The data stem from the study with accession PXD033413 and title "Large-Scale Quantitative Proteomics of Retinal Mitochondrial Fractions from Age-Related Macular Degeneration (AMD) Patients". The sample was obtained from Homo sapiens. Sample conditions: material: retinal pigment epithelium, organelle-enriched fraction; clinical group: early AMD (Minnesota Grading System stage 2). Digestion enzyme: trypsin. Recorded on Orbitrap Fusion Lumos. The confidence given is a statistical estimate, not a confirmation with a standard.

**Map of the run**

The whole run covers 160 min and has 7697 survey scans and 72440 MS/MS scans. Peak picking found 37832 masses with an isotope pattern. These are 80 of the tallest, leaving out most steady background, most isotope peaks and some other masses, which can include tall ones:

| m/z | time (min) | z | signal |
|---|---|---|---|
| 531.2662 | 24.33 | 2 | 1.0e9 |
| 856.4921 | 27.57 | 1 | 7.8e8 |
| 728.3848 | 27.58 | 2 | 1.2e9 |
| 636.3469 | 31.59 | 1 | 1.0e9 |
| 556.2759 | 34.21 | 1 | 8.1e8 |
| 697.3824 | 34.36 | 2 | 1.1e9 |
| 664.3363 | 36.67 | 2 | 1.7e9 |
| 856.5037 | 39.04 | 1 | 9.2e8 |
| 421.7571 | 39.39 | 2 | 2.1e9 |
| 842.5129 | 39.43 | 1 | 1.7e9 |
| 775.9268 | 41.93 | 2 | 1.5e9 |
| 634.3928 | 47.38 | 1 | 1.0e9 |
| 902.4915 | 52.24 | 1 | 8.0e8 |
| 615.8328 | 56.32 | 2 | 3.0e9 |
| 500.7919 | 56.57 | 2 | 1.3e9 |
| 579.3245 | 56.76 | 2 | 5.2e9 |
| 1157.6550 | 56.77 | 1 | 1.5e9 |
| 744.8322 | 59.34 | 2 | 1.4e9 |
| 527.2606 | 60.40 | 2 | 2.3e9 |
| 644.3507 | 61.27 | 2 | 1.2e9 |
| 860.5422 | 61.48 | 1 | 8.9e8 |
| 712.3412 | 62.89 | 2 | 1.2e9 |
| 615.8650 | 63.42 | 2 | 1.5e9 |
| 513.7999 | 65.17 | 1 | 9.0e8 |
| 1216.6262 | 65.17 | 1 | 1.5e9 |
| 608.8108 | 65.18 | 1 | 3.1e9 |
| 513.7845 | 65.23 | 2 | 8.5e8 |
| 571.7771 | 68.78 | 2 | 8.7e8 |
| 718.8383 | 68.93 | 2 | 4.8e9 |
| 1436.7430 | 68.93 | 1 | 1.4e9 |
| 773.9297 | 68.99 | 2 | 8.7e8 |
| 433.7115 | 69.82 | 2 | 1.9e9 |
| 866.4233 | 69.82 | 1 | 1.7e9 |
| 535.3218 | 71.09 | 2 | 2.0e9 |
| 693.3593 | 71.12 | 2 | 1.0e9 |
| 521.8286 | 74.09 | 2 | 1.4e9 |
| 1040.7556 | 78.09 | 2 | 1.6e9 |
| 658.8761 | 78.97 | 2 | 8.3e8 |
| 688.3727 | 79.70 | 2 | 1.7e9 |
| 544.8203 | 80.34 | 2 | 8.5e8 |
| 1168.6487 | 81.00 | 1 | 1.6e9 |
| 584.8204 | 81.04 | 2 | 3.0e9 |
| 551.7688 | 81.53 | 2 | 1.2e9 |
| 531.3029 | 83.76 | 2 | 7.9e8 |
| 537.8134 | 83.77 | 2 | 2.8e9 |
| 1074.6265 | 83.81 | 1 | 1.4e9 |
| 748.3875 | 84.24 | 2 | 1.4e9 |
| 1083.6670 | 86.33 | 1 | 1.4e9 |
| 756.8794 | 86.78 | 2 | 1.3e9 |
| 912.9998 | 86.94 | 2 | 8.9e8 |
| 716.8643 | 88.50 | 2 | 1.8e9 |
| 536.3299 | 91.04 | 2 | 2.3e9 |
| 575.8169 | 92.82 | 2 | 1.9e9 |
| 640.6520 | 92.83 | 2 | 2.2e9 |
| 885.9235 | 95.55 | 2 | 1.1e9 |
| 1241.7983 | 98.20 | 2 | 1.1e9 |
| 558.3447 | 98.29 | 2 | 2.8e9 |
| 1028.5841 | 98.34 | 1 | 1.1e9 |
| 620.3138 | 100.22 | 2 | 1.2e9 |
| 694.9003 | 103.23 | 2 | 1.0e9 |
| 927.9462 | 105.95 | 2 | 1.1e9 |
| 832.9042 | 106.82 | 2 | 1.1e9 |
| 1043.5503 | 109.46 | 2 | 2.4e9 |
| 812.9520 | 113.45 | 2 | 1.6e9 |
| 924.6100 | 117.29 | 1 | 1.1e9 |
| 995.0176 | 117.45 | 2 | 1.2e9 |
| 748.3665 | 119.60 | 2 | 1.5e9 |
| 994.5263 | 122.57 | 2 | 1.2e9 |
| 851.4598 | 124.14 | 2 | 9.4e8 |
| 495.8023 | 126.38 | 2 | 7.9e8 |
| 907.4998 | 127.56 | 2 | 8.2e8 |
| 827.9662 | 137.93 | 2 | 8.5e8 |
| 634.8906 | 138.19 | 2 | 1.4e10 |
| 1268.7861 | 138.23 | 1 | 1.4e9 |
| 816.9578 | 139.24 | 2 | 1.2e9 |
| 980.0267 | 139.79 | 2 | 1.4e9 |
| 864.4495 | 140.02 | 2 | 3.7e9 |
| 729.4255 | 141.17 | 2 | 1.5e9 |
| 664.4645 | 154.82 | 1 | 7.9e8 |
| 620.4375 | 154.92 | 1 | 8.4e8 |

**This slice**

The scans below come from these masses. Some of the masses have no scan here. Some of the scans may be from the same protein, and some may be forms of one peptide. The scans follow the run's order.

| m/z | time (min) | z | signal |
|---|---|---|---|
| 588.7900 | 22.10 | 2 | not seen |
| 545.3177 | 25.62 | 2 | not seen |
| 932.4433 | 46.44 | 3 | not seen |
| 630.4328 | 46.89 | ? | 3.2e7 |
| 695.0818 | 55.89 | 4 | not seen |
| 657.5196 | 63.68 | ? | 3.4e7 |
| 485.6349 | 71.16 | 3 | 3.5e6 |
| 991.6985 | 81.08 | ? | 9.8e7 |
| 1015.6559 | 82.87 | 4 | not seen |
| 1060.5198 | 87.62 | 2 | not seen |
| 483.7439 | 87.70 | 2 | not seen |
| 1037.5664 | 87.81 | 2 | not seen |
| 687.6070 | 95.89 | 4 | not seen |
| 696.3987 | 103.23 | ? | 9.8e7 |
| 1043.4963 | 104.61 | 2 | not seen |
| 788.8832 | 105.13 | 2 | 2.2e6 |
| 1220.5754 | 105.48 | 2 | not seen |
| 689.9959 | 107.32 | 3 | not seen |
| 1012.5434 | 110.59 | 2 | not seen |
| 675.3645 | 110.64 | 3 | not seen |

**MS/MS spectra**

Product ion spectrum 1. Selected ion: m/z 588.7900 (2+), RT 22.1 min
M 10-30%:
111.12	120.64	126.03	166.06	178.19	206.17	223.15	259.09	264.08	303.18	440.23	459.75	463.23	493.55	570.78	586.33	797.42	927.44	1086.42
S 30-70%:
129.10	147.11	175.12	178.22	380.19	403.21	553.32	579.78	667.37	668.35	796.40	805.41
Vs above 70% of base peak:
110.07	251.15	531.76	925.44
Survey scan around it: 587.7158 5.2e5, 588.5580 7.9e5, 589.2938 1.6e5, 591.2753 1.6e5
Best match: EEIHDLHQR - 99%
Identified fragments:
175.12 y1
303.18 y2
440.23 y3
553.32 y4
668.35 y5
805.41 y6
403.21 y6++
459.75 y7++
259.09 b2
579.78 prec-H2O++
380.19 int(EIH)
110.07 imm H

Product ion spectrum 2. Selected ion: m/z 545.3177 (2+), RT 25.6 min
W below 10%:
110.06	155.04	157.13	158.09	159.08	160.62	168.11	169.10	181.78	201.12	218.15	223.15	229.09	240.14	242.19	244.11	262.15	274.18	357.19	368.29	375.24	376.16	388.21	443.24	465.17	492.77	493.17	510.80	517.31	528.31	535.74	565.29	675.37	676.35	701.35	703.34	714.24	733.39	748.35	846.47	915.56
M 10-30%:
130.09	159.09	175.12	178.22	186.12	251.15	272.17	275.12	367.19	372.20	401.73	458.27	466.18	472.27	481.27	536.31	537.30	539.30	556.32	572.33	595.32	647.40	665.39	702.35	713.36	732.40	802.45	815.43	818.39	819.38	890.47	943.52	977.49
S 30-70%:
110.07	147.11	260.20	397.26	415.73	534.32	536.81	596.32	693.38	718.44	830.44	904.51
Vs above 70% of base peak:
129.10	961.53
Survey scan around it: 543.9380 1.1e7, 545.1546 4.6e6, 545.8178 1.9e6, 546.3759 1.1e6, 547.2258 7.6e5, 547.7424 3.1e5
Best match: KGWALHHLK - 99%
Identified fragments:
147.11 y1
260.20 y2
397.26 y3
534.32 y4
647.40 y5
718.44 y6
904.51 y7
961.53 y8
481.27 y8++
186.12 b2
372.20 b3
443.24 b4
556.32 b5
693.38 b6
830.44 b7
415.73 b7++
943.52 b8
472.27 b8++
129.10 y1-H2O
130.09 y1-NH3
242.19 y2-H2O
168.11 b2-H2O
169.10 b2-NH3
539.30 b5-NH3
675.37 b6-H2O
676.35 b6-NH3
665.39 a6
802.45 a7
536.31 prec-H2O++
536.81 prec-NH3++
223.15 int(LH-CO)
244.11 int(GW)
251.15 int(LH)
275.12 int(HH)
388.21 int(LHH)
110.07 imm H
159.09 imm W

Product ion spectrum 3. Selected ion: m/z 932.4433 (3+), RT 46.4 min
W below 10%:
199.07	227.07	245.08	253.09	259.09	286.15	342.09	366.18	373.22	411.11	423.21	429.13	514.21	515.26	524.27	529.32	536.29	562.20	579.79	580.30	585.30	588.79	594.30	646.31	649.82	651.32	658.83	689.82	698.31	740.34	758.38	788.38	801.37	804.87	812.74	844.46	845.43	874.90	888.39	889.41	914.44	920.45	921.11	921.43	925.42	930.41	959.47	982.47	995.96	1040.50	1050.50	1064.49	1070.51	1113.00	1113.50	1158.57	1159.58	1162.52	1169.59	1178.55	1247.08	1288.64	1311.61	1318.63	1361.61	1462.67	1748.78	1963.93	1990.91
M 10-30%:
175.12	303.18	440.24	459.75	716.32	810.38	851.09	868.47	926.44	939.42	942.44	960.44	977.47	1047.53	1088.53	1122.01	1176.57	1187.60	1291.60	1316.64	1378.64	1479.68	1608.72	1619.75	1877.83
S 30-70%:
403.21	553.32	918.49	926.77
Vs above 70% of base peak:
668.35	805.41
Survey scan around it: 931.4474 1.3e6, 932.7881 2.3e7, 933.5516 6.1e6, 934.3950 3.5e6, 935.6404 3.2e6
Relative to scan 1, the neutral mass is about 1618.74 Da heavier. Shared peaks include scan 1's y1, y2, y3, y4, y5, y6, y6++ and y7++. Shifted by that mass: scan 1's b2 to 1877.83 (b16 here).
Best match: EDDSIRPFKVETSDEEIHDLHQR - 99%
Identified fragments:
175.12 y1
303.18 y2
440.24 y3
553.32 y4
668.35 y5
805.41 y6
403.21 y6++
918.49 y7
459.75 y7++
1047.53 y8
524.27 y8++
1176.57 y9
588.79 y9++
1291.60 y10
646.31 y10++
1378.64 y11
689.82 y11++
1479.68 y12
740.34 y12++
1608.72 y13
804.87 y13++
1040.50 y17++
812.74 y20+++
851.09 y21+++
245.08 b2
716.32 b6
960.44 b8
1088.53 b9
1187.60 b10
594.30 b10++
1316.64 b11
658.83 b11++
1619.75 b14
810.38 b14++
1748.78 b15
874.90 b15++
1877.83 b16
939.42 b16++
1990.91 b17
995.96 b17++
1064.49 b18++
1122.01 b19++
1178.55 b20++
1247.08 b21++
286.15 y2-NH3
423.21 y3-NH3
536.29 y4-NH3
651.32 y5-NH3
788.38 y6-NH3
515.26 y8-H2O++
1158.57 y9-H2O
579.79 y9-H2O++
1361.61 y11-NH3
227.07 b2-H2O
342.09 b3-H2O
429.13 b4-H2O
698.31 b6-H2O
942.44 b8-H2O
1070.51 b9-H2O
1169.59 b10-H2O
585.30 b10-H2O++
649.82 b11-H2O++
801.37 b14-H2O++
930.41 b16-H2O++
1113.00 b19-H2O++
1113.50 b19-NH3++
1288.64 a11
926.44 prec-H2O+++
926.77 prec-NH3+++
253.09 int(HD)
259.09 int(EE)
366.18 int(IHD)
373.22 int(PFK)
529.32 int(RPFK)

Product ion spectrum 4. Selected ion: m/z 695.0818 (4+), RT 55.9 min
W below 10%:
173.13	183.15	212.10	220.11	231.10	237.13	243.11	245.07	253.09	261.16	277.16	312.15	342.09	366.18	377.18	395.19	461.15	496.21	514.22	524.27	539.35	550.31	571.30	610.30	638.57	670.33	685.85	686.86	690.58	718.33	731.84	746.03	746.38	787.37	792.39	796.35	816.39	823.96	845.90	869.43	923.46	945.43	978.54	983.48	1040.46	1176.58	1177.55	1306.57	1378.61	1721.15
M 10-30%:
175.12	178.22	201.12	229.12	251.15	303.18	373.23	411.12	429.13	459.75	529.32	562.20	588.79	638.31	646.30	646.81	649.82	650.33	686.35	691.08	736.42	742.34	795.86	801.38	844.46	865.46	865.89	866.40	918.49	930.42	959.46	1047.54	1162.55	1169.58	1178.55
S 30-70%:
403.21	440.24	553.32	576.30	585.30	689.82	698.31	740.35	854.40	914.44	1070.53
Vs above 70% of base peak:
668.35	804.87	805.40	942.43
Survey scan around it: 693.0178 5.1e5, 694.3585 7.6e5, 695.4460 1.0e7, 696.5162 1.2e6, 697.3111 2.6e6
Relative to scan 3, this peptide measures about 18.01 Da lighter. Recurring here: that scan's y8, y8++, y9, y9++, y10++, y11++, y12++ and y13++. Shifted by that mass, divided by the ion's charge: that scan's b6 to 698.31, b8 to 942.43, b9 to 1070.53, b10++ to 585.30, b11++ to 649.82.
Best match: [-18.0106]-EDDSIRPFKVETSDEEIHDLHQR - 75%
Identified fragments:
175.12 y1
303.18 y2
440.24 y3
553.32 y4
277.16 y4++
668.35 y5
403.21 y6++
918.49 y7
459.75 y7++
1047.54 y8
524.27 y8++
1176.58 y9
588.79 y9++
646.30 y10++
689.82 y11++
740.35 y12++
804.87 y13++
854.40 y14++
638.57 y21++++
342.09 b3
429.13 b4
698.31 b6
942.43 b8
1070.53 b9
585.30 b10++
649.82 b11++
801.38 b14++
865.89 b15++
930.42 b16++
742.34 b19+++
650.33 y5-H2O
795.86 y13-H2O++
796.35 y13-NH3++
411.12 b4-H2O
576.30 b10-H2O++
914.44 a8
690.58 prec-H2O++++
173.13 int(SI-CO)
201.12 int(SI)
229.12 int(VE)
231.10 int(ET)
245.07 int(DE)
251.15 int(IH)
253.09 int(HD)
366.18 int(IHD)
461.15 int(SDEE)
529.32 int(RPFK)
646.81 y10++ isotope

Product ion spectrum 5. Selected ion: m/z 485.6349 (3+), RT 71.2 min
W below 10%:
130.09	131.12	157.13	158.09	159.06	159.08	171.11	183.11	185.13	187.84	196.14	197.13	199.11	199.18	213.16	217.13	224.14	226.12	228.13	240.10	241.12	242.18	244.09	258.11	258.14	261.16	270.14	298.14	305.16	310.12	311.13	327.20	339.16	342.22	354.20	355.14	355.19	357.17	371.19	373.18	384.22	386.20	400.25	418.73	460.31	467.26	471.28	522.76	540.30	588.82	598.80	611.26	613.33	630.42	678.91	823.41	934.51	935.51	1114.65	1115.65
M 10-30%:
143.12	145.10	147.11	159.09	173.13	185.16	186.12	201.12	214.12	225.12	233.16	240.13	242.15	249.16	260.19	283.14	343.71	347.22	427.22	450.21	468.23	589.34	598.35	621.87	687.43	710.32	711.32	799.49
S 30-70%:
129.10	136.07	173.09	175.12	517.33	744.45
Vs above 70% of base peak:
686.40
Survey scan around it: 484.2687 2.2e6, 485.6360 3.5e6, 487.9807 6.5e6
Best match: VLKQELGGLGISIK - 99%
Identified fragments:
147.11 y1
260.19 y2
347.22 y3
460.31 y4
517.33 y5
630.42 y6
687.43 y7
744.45 y8
1114.65 y11
621.87 y12++
213.16 b2
598.35 b5
129.10 y1-H2O
130.09 y1-NH3
242.18 y2-H2O
589.34 b12-H2O++
185.16 a2
228.13 int(LGG)
240.13 int(GIS-H2O)
258.14 int(GIS)
357.17 int(ELGG)
371.19 int(QEL)
1115.65 y11 isotope

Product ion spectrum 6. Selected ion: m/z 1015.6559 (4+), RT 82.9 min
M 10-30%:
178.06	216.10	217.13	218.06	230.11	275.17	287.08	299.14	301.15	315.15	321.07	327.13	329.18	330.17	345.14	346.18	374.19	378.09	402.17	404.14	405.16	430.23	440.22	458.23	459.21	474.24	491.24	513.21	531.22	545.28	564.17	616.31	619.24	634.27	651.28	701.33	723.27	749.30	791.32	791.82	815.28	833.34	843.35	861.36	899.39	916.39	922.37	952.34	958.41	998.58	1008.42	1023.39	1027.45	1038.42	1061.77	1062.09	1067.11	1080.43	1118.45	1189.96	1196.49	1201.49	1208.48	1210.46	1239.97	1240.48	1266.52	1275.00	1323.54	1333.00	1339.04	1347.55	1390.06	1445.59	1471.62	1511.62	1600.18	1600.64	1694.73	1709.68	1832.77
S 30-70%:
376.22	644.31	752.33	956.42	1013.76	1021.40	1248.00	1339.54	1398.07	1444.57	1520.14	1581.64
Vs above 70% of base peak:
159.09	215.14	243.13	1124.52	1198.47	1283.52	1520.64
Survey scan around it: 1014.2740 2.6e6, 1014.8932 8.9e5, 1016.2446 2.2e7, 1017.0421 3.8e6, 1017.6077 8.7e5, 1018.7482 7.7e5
Best match: LQ[+0.9840]SGAWGC[+57.0215]C[+57.0215]PFTQAVC[+57.0215]C[+57.0215]EDHIHC[+57.0215]C[+57.0215]PAGFTC[+57.0215]DTQK - 98%
Identified fragments:
275.17 y2
376.22 y3
491.24 y4
651.28 y5
752.33 y6
899.39 y7
956.42 y8
1027.45 y9
1124.52 y10
1444.57 y12
1581.64 y13
791.32 y13++
1694.73 y14
916.39 y15++
1038.42 y17++
1198.47 y19++
1248.00 y20++
1283.52 y21++
1347.55 y22++
1398.07 y23++
1471.62 y24++
1520.14 y25++
1013.76 y25+++
1600.18 y26++
1067.11 y26+++
1201.49 y29+++
243.13 b2
330.17 b3
458.23 b5
644.31 b6
701.33 b7
861.36 b8
1021.40 b9
1118.45 b10
1266.52 y11-H2O
634.27 y11-NH3++
1189.96 y19-NH3++
1275.00 y21-NH3++
1339.04 y22-NH3++
1511.62 y25-NH3++
440.22 b5-H2O
843.35 b8-H2O
215.14 a2
430.23 a5
616.31 a6
216.10 int(SGA)
218.06 int(GC[+57.0215])
230.11 int(TQ)
301.15 int(TQA)
315.15 int(GAW)
321.07 int(C[+57.0215]C[+57.0215])
327.13 int(DTQ-H2O)
345.14 int(DTQ)
346.18 int(PFT)
378.09 int(GC[+57.0215]C[+57.0215])
404.14 int(WGC[+57.0215])
459.21 int(QAVC[+57.0215])
474.24 int(PFTQ)
545.28 int(PFTQA)
159.09 imm W
791.82 y13++ isotope
1339.54 y22-NH3++ isotope
1520.64 y25++ isotope

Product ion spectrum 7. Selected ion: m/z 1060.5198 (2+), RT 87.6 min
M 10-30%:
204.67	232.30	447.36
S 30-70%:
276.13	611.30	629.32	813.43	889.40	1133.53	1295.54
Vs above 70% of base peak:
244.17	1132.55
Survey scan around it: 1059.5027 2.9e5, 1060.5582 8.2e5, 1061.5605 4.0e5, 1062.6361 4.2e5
Best match: FQISNNGQVPC[+57.0215]HFSFIPK - 60%
Identified fragments:
244.17 y2
1132.55 y9
276.13 b2
889.40 b8

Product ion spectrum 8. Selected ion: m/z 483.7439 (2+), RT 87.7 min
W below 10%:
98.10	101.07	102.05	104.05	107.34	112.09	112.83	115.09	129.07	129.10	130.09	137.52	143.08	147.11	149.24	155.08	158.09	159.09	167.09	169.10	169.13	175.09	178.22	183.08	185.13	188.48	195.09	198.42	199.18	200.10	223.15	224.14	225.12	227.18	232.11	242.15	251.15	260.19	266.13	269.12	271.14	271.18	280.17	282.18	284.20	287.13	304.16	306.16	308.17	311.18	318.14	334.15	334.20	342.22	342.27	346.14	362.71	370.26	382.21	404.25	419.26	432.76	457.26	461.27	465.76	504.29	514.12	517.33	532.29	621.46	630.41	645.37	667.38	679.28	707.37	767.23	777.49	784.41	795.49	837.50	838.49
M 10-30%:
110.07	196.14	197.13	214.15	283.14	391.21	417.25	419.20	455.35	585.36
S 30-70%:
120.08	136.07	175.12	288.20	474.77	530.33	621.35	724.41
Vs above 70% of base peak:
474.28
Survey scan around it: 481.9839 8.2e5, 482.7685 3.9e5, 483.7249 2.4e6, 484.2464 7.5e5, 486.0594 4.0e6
Best match: [-18.0106]-EAYFWLR - 60%
Identified fragments:
175.12 y1
288.20 y2
474.28 y3
621.35 y4
311.18 y4++
784.41 y5
183.08 b2
346.14 b3
679.28 b5
158.09 y1-NH3
271.18 y2-NH3
457.26 y3-NH3
155.08 a2
318.14 a3
306.16 int(FW-CO)
334.15 int(FW)
102.05 imm E
112.09 imm R-NH3
120.08 imm F
136.07 imm Y
159.09 imm W

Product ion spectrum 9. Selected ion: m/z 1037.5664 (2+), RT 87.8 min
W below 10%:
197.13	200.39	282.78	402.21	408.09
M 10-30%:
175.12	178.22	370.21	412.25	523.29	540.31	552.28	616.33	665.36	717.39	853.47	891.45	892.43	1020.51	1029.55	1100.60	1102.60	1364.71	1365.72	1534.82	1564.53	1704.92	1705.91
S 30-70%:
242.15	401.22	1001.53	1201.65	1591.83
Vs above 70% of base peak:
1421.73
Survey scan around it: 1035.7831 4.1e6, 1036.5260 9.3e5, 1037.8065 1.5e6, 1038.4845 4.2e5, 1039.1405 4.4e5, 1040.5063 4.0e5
Best match: GAIQLGIGYTVGNLTSKPER - 99%
Identified fragments:
175.12 y1
401.22 y3
616.33 y5
717.39 y6
1001.53 y9
1100.60 y10
1201.65 y11
1364.71 y12
1421.73 y13
1534.82 y14
1591.83 y15
1704.92 y16
242.15 b3
370.21 b4
540.31 b6
523.29 b6-NH3
412.25 int(IQLG)
1365.72 y12 isotope

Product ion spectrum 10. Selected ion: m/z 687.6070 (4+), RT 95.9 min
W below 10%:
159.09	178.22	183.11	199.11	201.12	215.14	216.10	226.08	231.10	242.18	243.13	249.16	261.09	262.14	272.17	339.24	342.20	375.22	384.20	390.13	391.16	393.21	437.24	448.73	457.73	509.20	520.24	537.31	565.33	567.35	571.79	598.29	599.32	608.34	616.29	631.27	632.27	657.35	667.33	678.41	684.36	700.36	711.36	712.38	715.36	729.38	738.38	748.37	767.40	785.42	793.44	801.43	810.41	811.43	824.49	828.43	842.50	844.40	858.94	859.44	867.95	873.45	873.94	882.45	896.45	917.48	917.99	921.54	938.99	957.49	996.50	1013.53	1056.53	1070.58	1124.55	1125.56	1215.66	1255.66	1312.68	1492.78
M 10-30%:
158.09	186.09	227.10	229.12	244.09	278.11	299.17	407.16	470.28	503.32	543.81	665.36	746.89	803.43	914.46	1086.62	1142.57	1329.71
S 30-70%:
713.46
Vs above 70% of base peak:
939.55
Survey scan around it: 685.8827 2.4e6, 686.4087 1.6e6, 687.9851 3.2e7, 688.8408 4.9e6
Best match: NALKQETEVELYNEFPEPIKLDK - 99%
Identified fragments:
262.14 y2
375.22 y3
503.32 y4
713.46 y6
842.50 y7
939.55 y8
470.28 y8++
1086.62 y9
543.81 y9++
1215.66 y10
608.34 y10++
1329.71 y11
665.36 y11++
1492.78 y12
746.89 y12++
803.43 y13++
867.95 y14++
917.48 y15++
186.09 b2
299.17 b3
684.36 b6
785.42 b7
393.21 b7++
914.46 b8
457.73 b8++
1013.53 b9
1142.57 b10
571.79 b10++
1255.66 b11
824.49 y7-H2O
921.54 y8-H2O
599.32 y10-H2O++
1312.68 y11-NH3
858.94 y14-H2O++
859.44 y14-NH3++
667.33 b6-NH3
767.40 b7-H2O
384.20 b7-H2O++
896.45 b8-H2O
448.73 b8-H2O++
996.50 b9-NH3
1124.55 b10-H2O
158.09 a2
199.11 int(PE-CO)
201.12 int(EV-CO)
215.14 int(EL-CO)
216.10 int(NE-CO)
226.08 int(NE-H2O)
227.10 int(PE)
229.12 int(EV)
231.10 int(ET)
242.18 int(LK)
243.13 int(EL)
244.09 int(NE)
278.11 int(YN)
339.24 int(PIK)
342.20 int(VEL)
391.16 int(NEF)
407.16 int(YNE)
437.24 int(PEPI)
520.24 int(ELYN)
565.33 int(PEPIK)
567.35 int(PIKLD)
678.41 int(PEPIKL)
917.99 y15++ isotope
1125.56 b10-H2O isotope

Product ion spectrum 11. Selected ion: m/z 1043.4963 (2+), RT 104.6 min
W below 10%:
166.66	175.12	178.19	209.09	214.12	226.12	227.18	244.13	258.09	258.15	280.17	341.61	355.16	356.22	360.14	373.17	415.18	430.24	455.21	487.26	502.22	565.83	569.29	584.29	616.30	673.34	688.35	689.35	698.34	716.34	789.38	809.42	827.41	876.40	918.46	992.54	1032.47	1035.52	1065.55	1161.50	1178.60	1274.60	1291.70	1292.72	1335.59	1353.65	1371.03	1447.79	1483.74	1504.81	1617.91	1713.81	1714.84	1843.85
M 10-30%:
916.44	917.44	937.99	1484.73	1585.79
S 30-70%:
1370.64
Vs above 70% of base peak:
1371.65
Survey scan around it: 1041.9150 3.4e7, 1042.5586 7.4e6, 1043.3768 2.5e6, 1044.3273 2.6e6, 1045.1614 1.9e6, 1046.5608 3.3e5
Best match: DKEETLPLEDGWWGPGTR - 99%
Identified fragments:
175.12 y1
430.24 y4
487.26 y5
673.34 y6
916.44 y8
1370.64 y12
1483.74 y13
1713.81 y15
244.13 b2
373.17 b3
502.22 b4
716.34 b6
226.12 b2-H2O
355.16 b3-H2O
698.34 b6-H2O
688.35 a6
360.14 int(EET)
415.18 int(LEDG)
455.21 int(PLED)
917.44 y8 isotope

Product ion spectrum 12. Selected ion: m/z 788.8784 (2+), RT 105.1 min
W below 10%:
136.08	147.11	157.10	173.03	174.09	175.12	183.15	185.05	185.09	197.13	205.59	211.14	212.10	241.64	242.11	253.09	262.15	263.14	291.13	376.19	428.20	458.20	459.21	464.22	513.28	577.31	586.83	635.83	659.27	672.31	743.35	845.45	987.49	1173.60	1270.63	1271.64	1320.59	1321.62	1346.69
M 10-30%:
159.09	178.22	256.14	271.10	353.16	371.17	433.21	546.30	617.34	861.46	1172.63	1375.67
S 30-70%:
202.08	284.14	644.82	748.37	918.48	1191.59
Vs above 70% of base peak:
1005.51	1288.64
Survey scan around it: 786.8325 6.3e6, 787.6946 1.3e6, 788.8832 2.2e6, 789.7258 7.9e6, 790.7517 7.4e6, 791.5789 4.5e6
Best match: NSSPWSGLMALGNSR - 99%
Identified fragments:
175.12 y1
262.15 y2
376.19 y3
433.21 y4
546.30 y5
617.34 y6
748.37 y7
861.46 y8
918.48 y9
1005.51 y10
1191.59 y11
1288.64 y12
644.82 y12++
1375.67 y13
202.08 b2
1270.63 y12-H2O
635.83 y12-H2O++
185.05 b2-NH3
271.10 b3-H2O
174.09 a2
157.10 int(SP-CO)
185.09 int(SP)
256.14 int(PW-CO)
284.14 int(PW)
353.16 int(SPW-H2O)
371.17 int(SPW)
458.20 int(SSPW)
159.09 imm W
1271.64 y12-H2O isotope

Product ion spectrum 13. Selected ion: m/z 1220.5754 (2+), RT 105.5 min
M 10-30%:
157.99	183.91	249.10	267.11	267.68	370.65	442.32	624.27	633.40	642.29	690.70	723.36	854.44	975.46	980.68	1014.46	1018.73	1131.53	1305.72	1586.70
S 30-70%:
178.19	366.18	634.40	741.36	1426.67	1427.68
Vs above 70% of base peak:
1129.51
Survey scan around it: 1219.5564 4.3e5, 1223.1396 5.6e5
Best match: EHVFEVIC[+57.0215]PSIPGYGFSEASSK - 90%
Identified fragments:
1129.51 y11
1426.67 y14
1586.70 y15
267.11 b2
366.18 b3
642.29 b5
741.36 b6
854.44 b7
1014.46 b8
249.10 b2-H2O
624.27 b5-H2O
1427.68 y14 isotope

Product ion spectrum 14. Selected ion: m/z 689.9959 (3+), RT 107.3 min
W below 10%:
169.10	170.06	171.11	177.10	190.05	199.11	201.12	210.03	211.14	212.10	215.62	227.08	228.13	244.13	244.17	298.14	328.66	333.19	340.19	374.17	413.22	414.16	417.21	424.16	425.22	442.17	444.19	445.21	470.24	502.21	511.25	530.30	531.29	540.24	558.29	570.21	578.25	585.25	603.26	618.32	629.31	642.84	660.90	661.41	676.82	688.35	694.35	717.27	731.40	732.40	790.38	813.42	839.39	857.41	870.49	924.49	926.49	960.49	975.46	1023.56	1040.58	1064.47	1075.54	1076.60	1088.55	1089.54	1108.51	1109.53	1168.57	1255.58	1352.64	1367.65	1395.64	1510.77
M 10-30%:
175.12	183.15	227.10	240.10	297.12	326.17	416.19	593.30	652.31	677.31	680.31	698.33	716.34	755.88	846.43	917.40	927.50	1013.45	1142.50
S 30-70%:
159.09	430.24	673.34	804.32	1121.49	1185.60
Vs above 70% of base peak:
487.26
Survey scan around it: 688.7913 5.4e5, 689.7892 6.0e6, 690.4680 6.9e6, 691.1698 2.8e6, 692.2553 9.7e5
Compared with scan 11, the neutral mass is about 18.01 Da lighter. Recurring here: scan 11's b2, b4, b6, y1, y4, y5 and y6. Moved by the same mass: scan 11's y12 to 1352.64.
Best match: DKEETLPLED[-18.0106]GWWGPGTR - 85%
Identified fragments:
175.12 y1
333.19 y3
430.24 y4
215.62 y4++
487.26 y5
673.34 y6
1013.45 y9
1142.50 y10
1255.58 y11
1352.64 y12
676.82 y12++
244.13 b2
502.21 b4
603.26 b5
716.34 b6
926.49 b8
1395.64 b12
698.33 b12++
413.22 y4-NH3
470.24 y5-NH3
328.66 y6-NH3++
839.39 y15-H2O++
227.10 b2-NH3
585.25 b5-H2O
688.35 a6
1367.65 a12
183.15 int(LP-CO)
211.14 int(LP)
212.10 int(GPG)
340.19 int(PLE)
159.09 imm W

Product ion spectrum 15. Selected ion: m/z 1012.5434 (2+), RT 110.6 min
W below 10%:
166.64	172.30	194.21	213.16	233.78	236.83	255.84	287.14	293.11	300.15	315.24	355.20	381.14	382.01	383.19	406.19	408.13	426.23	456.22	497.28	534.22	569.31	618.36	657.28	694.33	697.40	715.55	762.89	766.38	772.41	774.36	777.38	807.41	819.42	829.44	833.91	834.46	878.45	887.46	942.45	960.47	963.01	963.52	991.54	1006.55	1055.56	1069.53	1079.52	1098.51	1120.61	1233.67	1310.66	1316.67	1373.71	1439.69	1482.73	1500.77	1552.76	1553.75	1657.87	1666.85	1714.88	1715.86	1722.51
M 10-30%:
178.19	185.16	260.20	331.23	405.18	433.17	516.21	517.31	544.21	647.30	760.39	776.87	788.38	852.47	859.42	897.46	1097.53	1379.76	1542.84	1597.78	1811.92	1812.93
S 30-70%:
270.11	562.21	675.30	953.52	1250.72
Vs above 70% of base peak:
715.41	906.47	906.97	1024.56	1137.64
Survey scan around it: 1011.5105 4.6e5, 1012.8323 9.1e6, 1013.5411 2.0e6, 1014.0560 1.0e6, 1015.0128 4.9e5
Best match: VLPGDYEILATHPTWALK - 99%
Identified fragments:
260.20 y2
331.23 y3
517.31 y4
618.36 y5
715.41 y6
852.47 y7
953.52 y8
1024.56 y9
1137.64 y10
1250.72 y11
1379.76 y12
1542.84 y13
1657.87 y14
829.44 y14++
1714.88 y15
1811.92 y16
906.47 y16++
963.01 y17++
213.16 b2
774.36 b7
887.46 b8
697.40 y6-H2O
834.46 y7-H2O
1006.55 y9-H2O
1120.61 y10-NH3
897.46 y16-H2O++
185.16 a2
270.11 int(PGD)
293.11 int(YE)
383.19 int(LPGD)
433.17 int(PGDY)
456.22 int(PTWA)
562.21 int(PGDYE)
569.31 int(PTWAL)
675.30 int(PGDYEI)
906.97 y16++ isotope
1812.93 y16 isotope

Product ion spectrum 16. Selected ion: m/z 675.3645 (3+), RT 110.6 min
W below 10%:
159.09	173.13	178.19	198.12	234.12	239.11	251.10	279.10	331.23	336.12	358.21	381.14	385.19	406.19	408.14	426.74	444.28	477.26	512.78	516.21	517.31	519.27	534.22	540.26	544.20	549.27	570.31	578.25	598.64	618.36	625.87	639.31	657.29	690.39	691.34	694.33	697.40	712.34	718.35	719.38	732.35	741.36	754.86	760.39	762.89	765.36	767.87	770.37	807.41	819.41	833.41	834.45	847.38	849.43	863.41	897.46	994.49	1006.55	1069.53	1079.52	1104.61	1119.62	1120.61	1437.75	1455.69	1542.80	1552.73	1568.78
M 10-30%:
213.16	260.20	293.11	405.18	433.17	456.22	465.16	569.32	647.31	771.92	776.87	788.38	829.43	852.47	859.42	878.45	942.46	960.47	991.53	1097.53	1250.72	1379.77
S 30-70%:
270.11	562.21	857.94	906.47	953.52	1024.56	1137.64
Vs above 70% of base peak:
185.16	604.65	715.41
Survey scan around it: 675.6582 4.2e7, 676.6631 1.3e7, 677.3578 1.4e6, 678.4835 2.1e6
Same neutral mass as scan 15, at another charge and at about the same time. Recurring here: scan 15's y7, y8, y9, y10, y11, y12, y14++ and y16++.
Best match: VLPGDYEILATHPTWALK - 99%
Identified fragments:
260.20 y2
331.23 y3
517.31 y4
618.36 y5
715.41 y6
358.21 y6++
852.47 y7
426.74 y7++
953.52 y8
477.26 y8++
1024.56 y9
512.78 y9++
1137.64 y10
569.32 y10++
1250.72 y11
625.87 y11++
1379.77 y12
690.39 y12++
771.92 y13++
829.43 y14++
857.94 y15++
906.47 y16++
604.65 y16+++
213.16 b2
697.40 y6-H2O
834.45 y7-H2O
1006.55 y9-H2O
1119.62 y10-H2O
1120.61 y10-NH3
849.43 y15-NH3++
897.46 y16-H2O++
185.16 a2
239.11 int(TH)
251.10 int(DY-CO)
270.11 int(PGD)
279.10 int(DY)
293.11 int(YE)
336.12 int(GDY)
385.19 int(PTW)
406.19 int(YEI)
408.14 int(DYE)
433.17 int(PGDY)
456.22 int(PTWA)
465.16 int(GDYE)
562.21 int(PGDYE)
159.09 imm W

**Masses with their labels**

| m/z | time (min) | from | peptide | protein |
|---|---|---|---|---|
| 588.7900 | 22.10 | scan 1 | EEIHDLHQR | EPHX1 |
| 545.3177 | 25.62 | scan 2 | KGWALHHLK | CRELD1 |
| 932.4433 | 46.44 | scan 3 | EDDSIRPFKVETSDEEIHDLHQR | EPHX1 |
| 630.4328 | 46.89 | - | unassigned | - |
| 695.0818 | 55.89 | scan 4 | [-18.0106]-EDDSIRPFKVETSDEEIHDLHQR (uncertain) | EPHX1, if the peptide is right |
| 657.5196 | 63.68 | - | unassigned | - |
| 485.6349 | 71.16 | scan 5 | VLKQELGGLGISIK | SNTB1 |
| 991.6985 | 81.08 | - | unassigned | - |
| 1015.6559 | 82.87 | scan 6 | LQ[+0.9840]SGAWGC[+57.0215]C[+57.0215]PFTQAVC[+57.0215]C[+57.0215]EDHIHC[+57.0215]C[+57.0215]PAGFTC[+57.0215]DTQK | GRN |
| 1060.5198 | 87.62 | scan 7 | FQISNNGQVPC[+57.0215]HFSFIPK (uncertain) | OCRL, if the peptide is right |
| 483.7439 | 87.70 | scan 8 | [-18.0106]-EAYFWLR (uncertain) | STT3B, if the peptide is right |
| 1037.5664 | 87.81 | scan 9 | GAIQLGIGYTVGNLTSKPER | PIP5K1B |
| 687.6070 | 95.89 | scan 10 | NALKQETEVELYNEFPEPIKLDK | RAB7A |
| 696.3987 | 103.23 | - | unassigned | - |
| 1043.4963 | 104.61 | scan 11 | DKEETLPLEDGWWGPGTR | EPHX1 |
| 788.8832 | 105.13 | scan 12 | NSSPWSGLMALGNSR | STT3B |
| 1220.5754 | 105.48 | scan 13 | EHVFEVIC[+57.0215]PSIPGYGFSEASSK | EPHX1 |
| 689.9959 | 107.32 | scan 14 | DKEETLPLED[-18.0106]GWWGPGTR | EPHX1 |
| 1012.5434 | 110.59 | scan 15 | VLPGDYEILATHPTWALK | NOMO2 (or a close relative) |
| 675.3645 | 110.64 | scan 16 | VLPGDYEILATHPTWALK | NOMO2 (or a close relative) |

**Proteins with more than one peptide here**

- Scans 1, 3, 11, 13 and 14: 4 peptides of Epoxide hydrolase 1 (EPHX1, P07099). These scans cover residues 22-39, 44-66 and 175-196 of its 455 residues. Scan 4 may belong here too.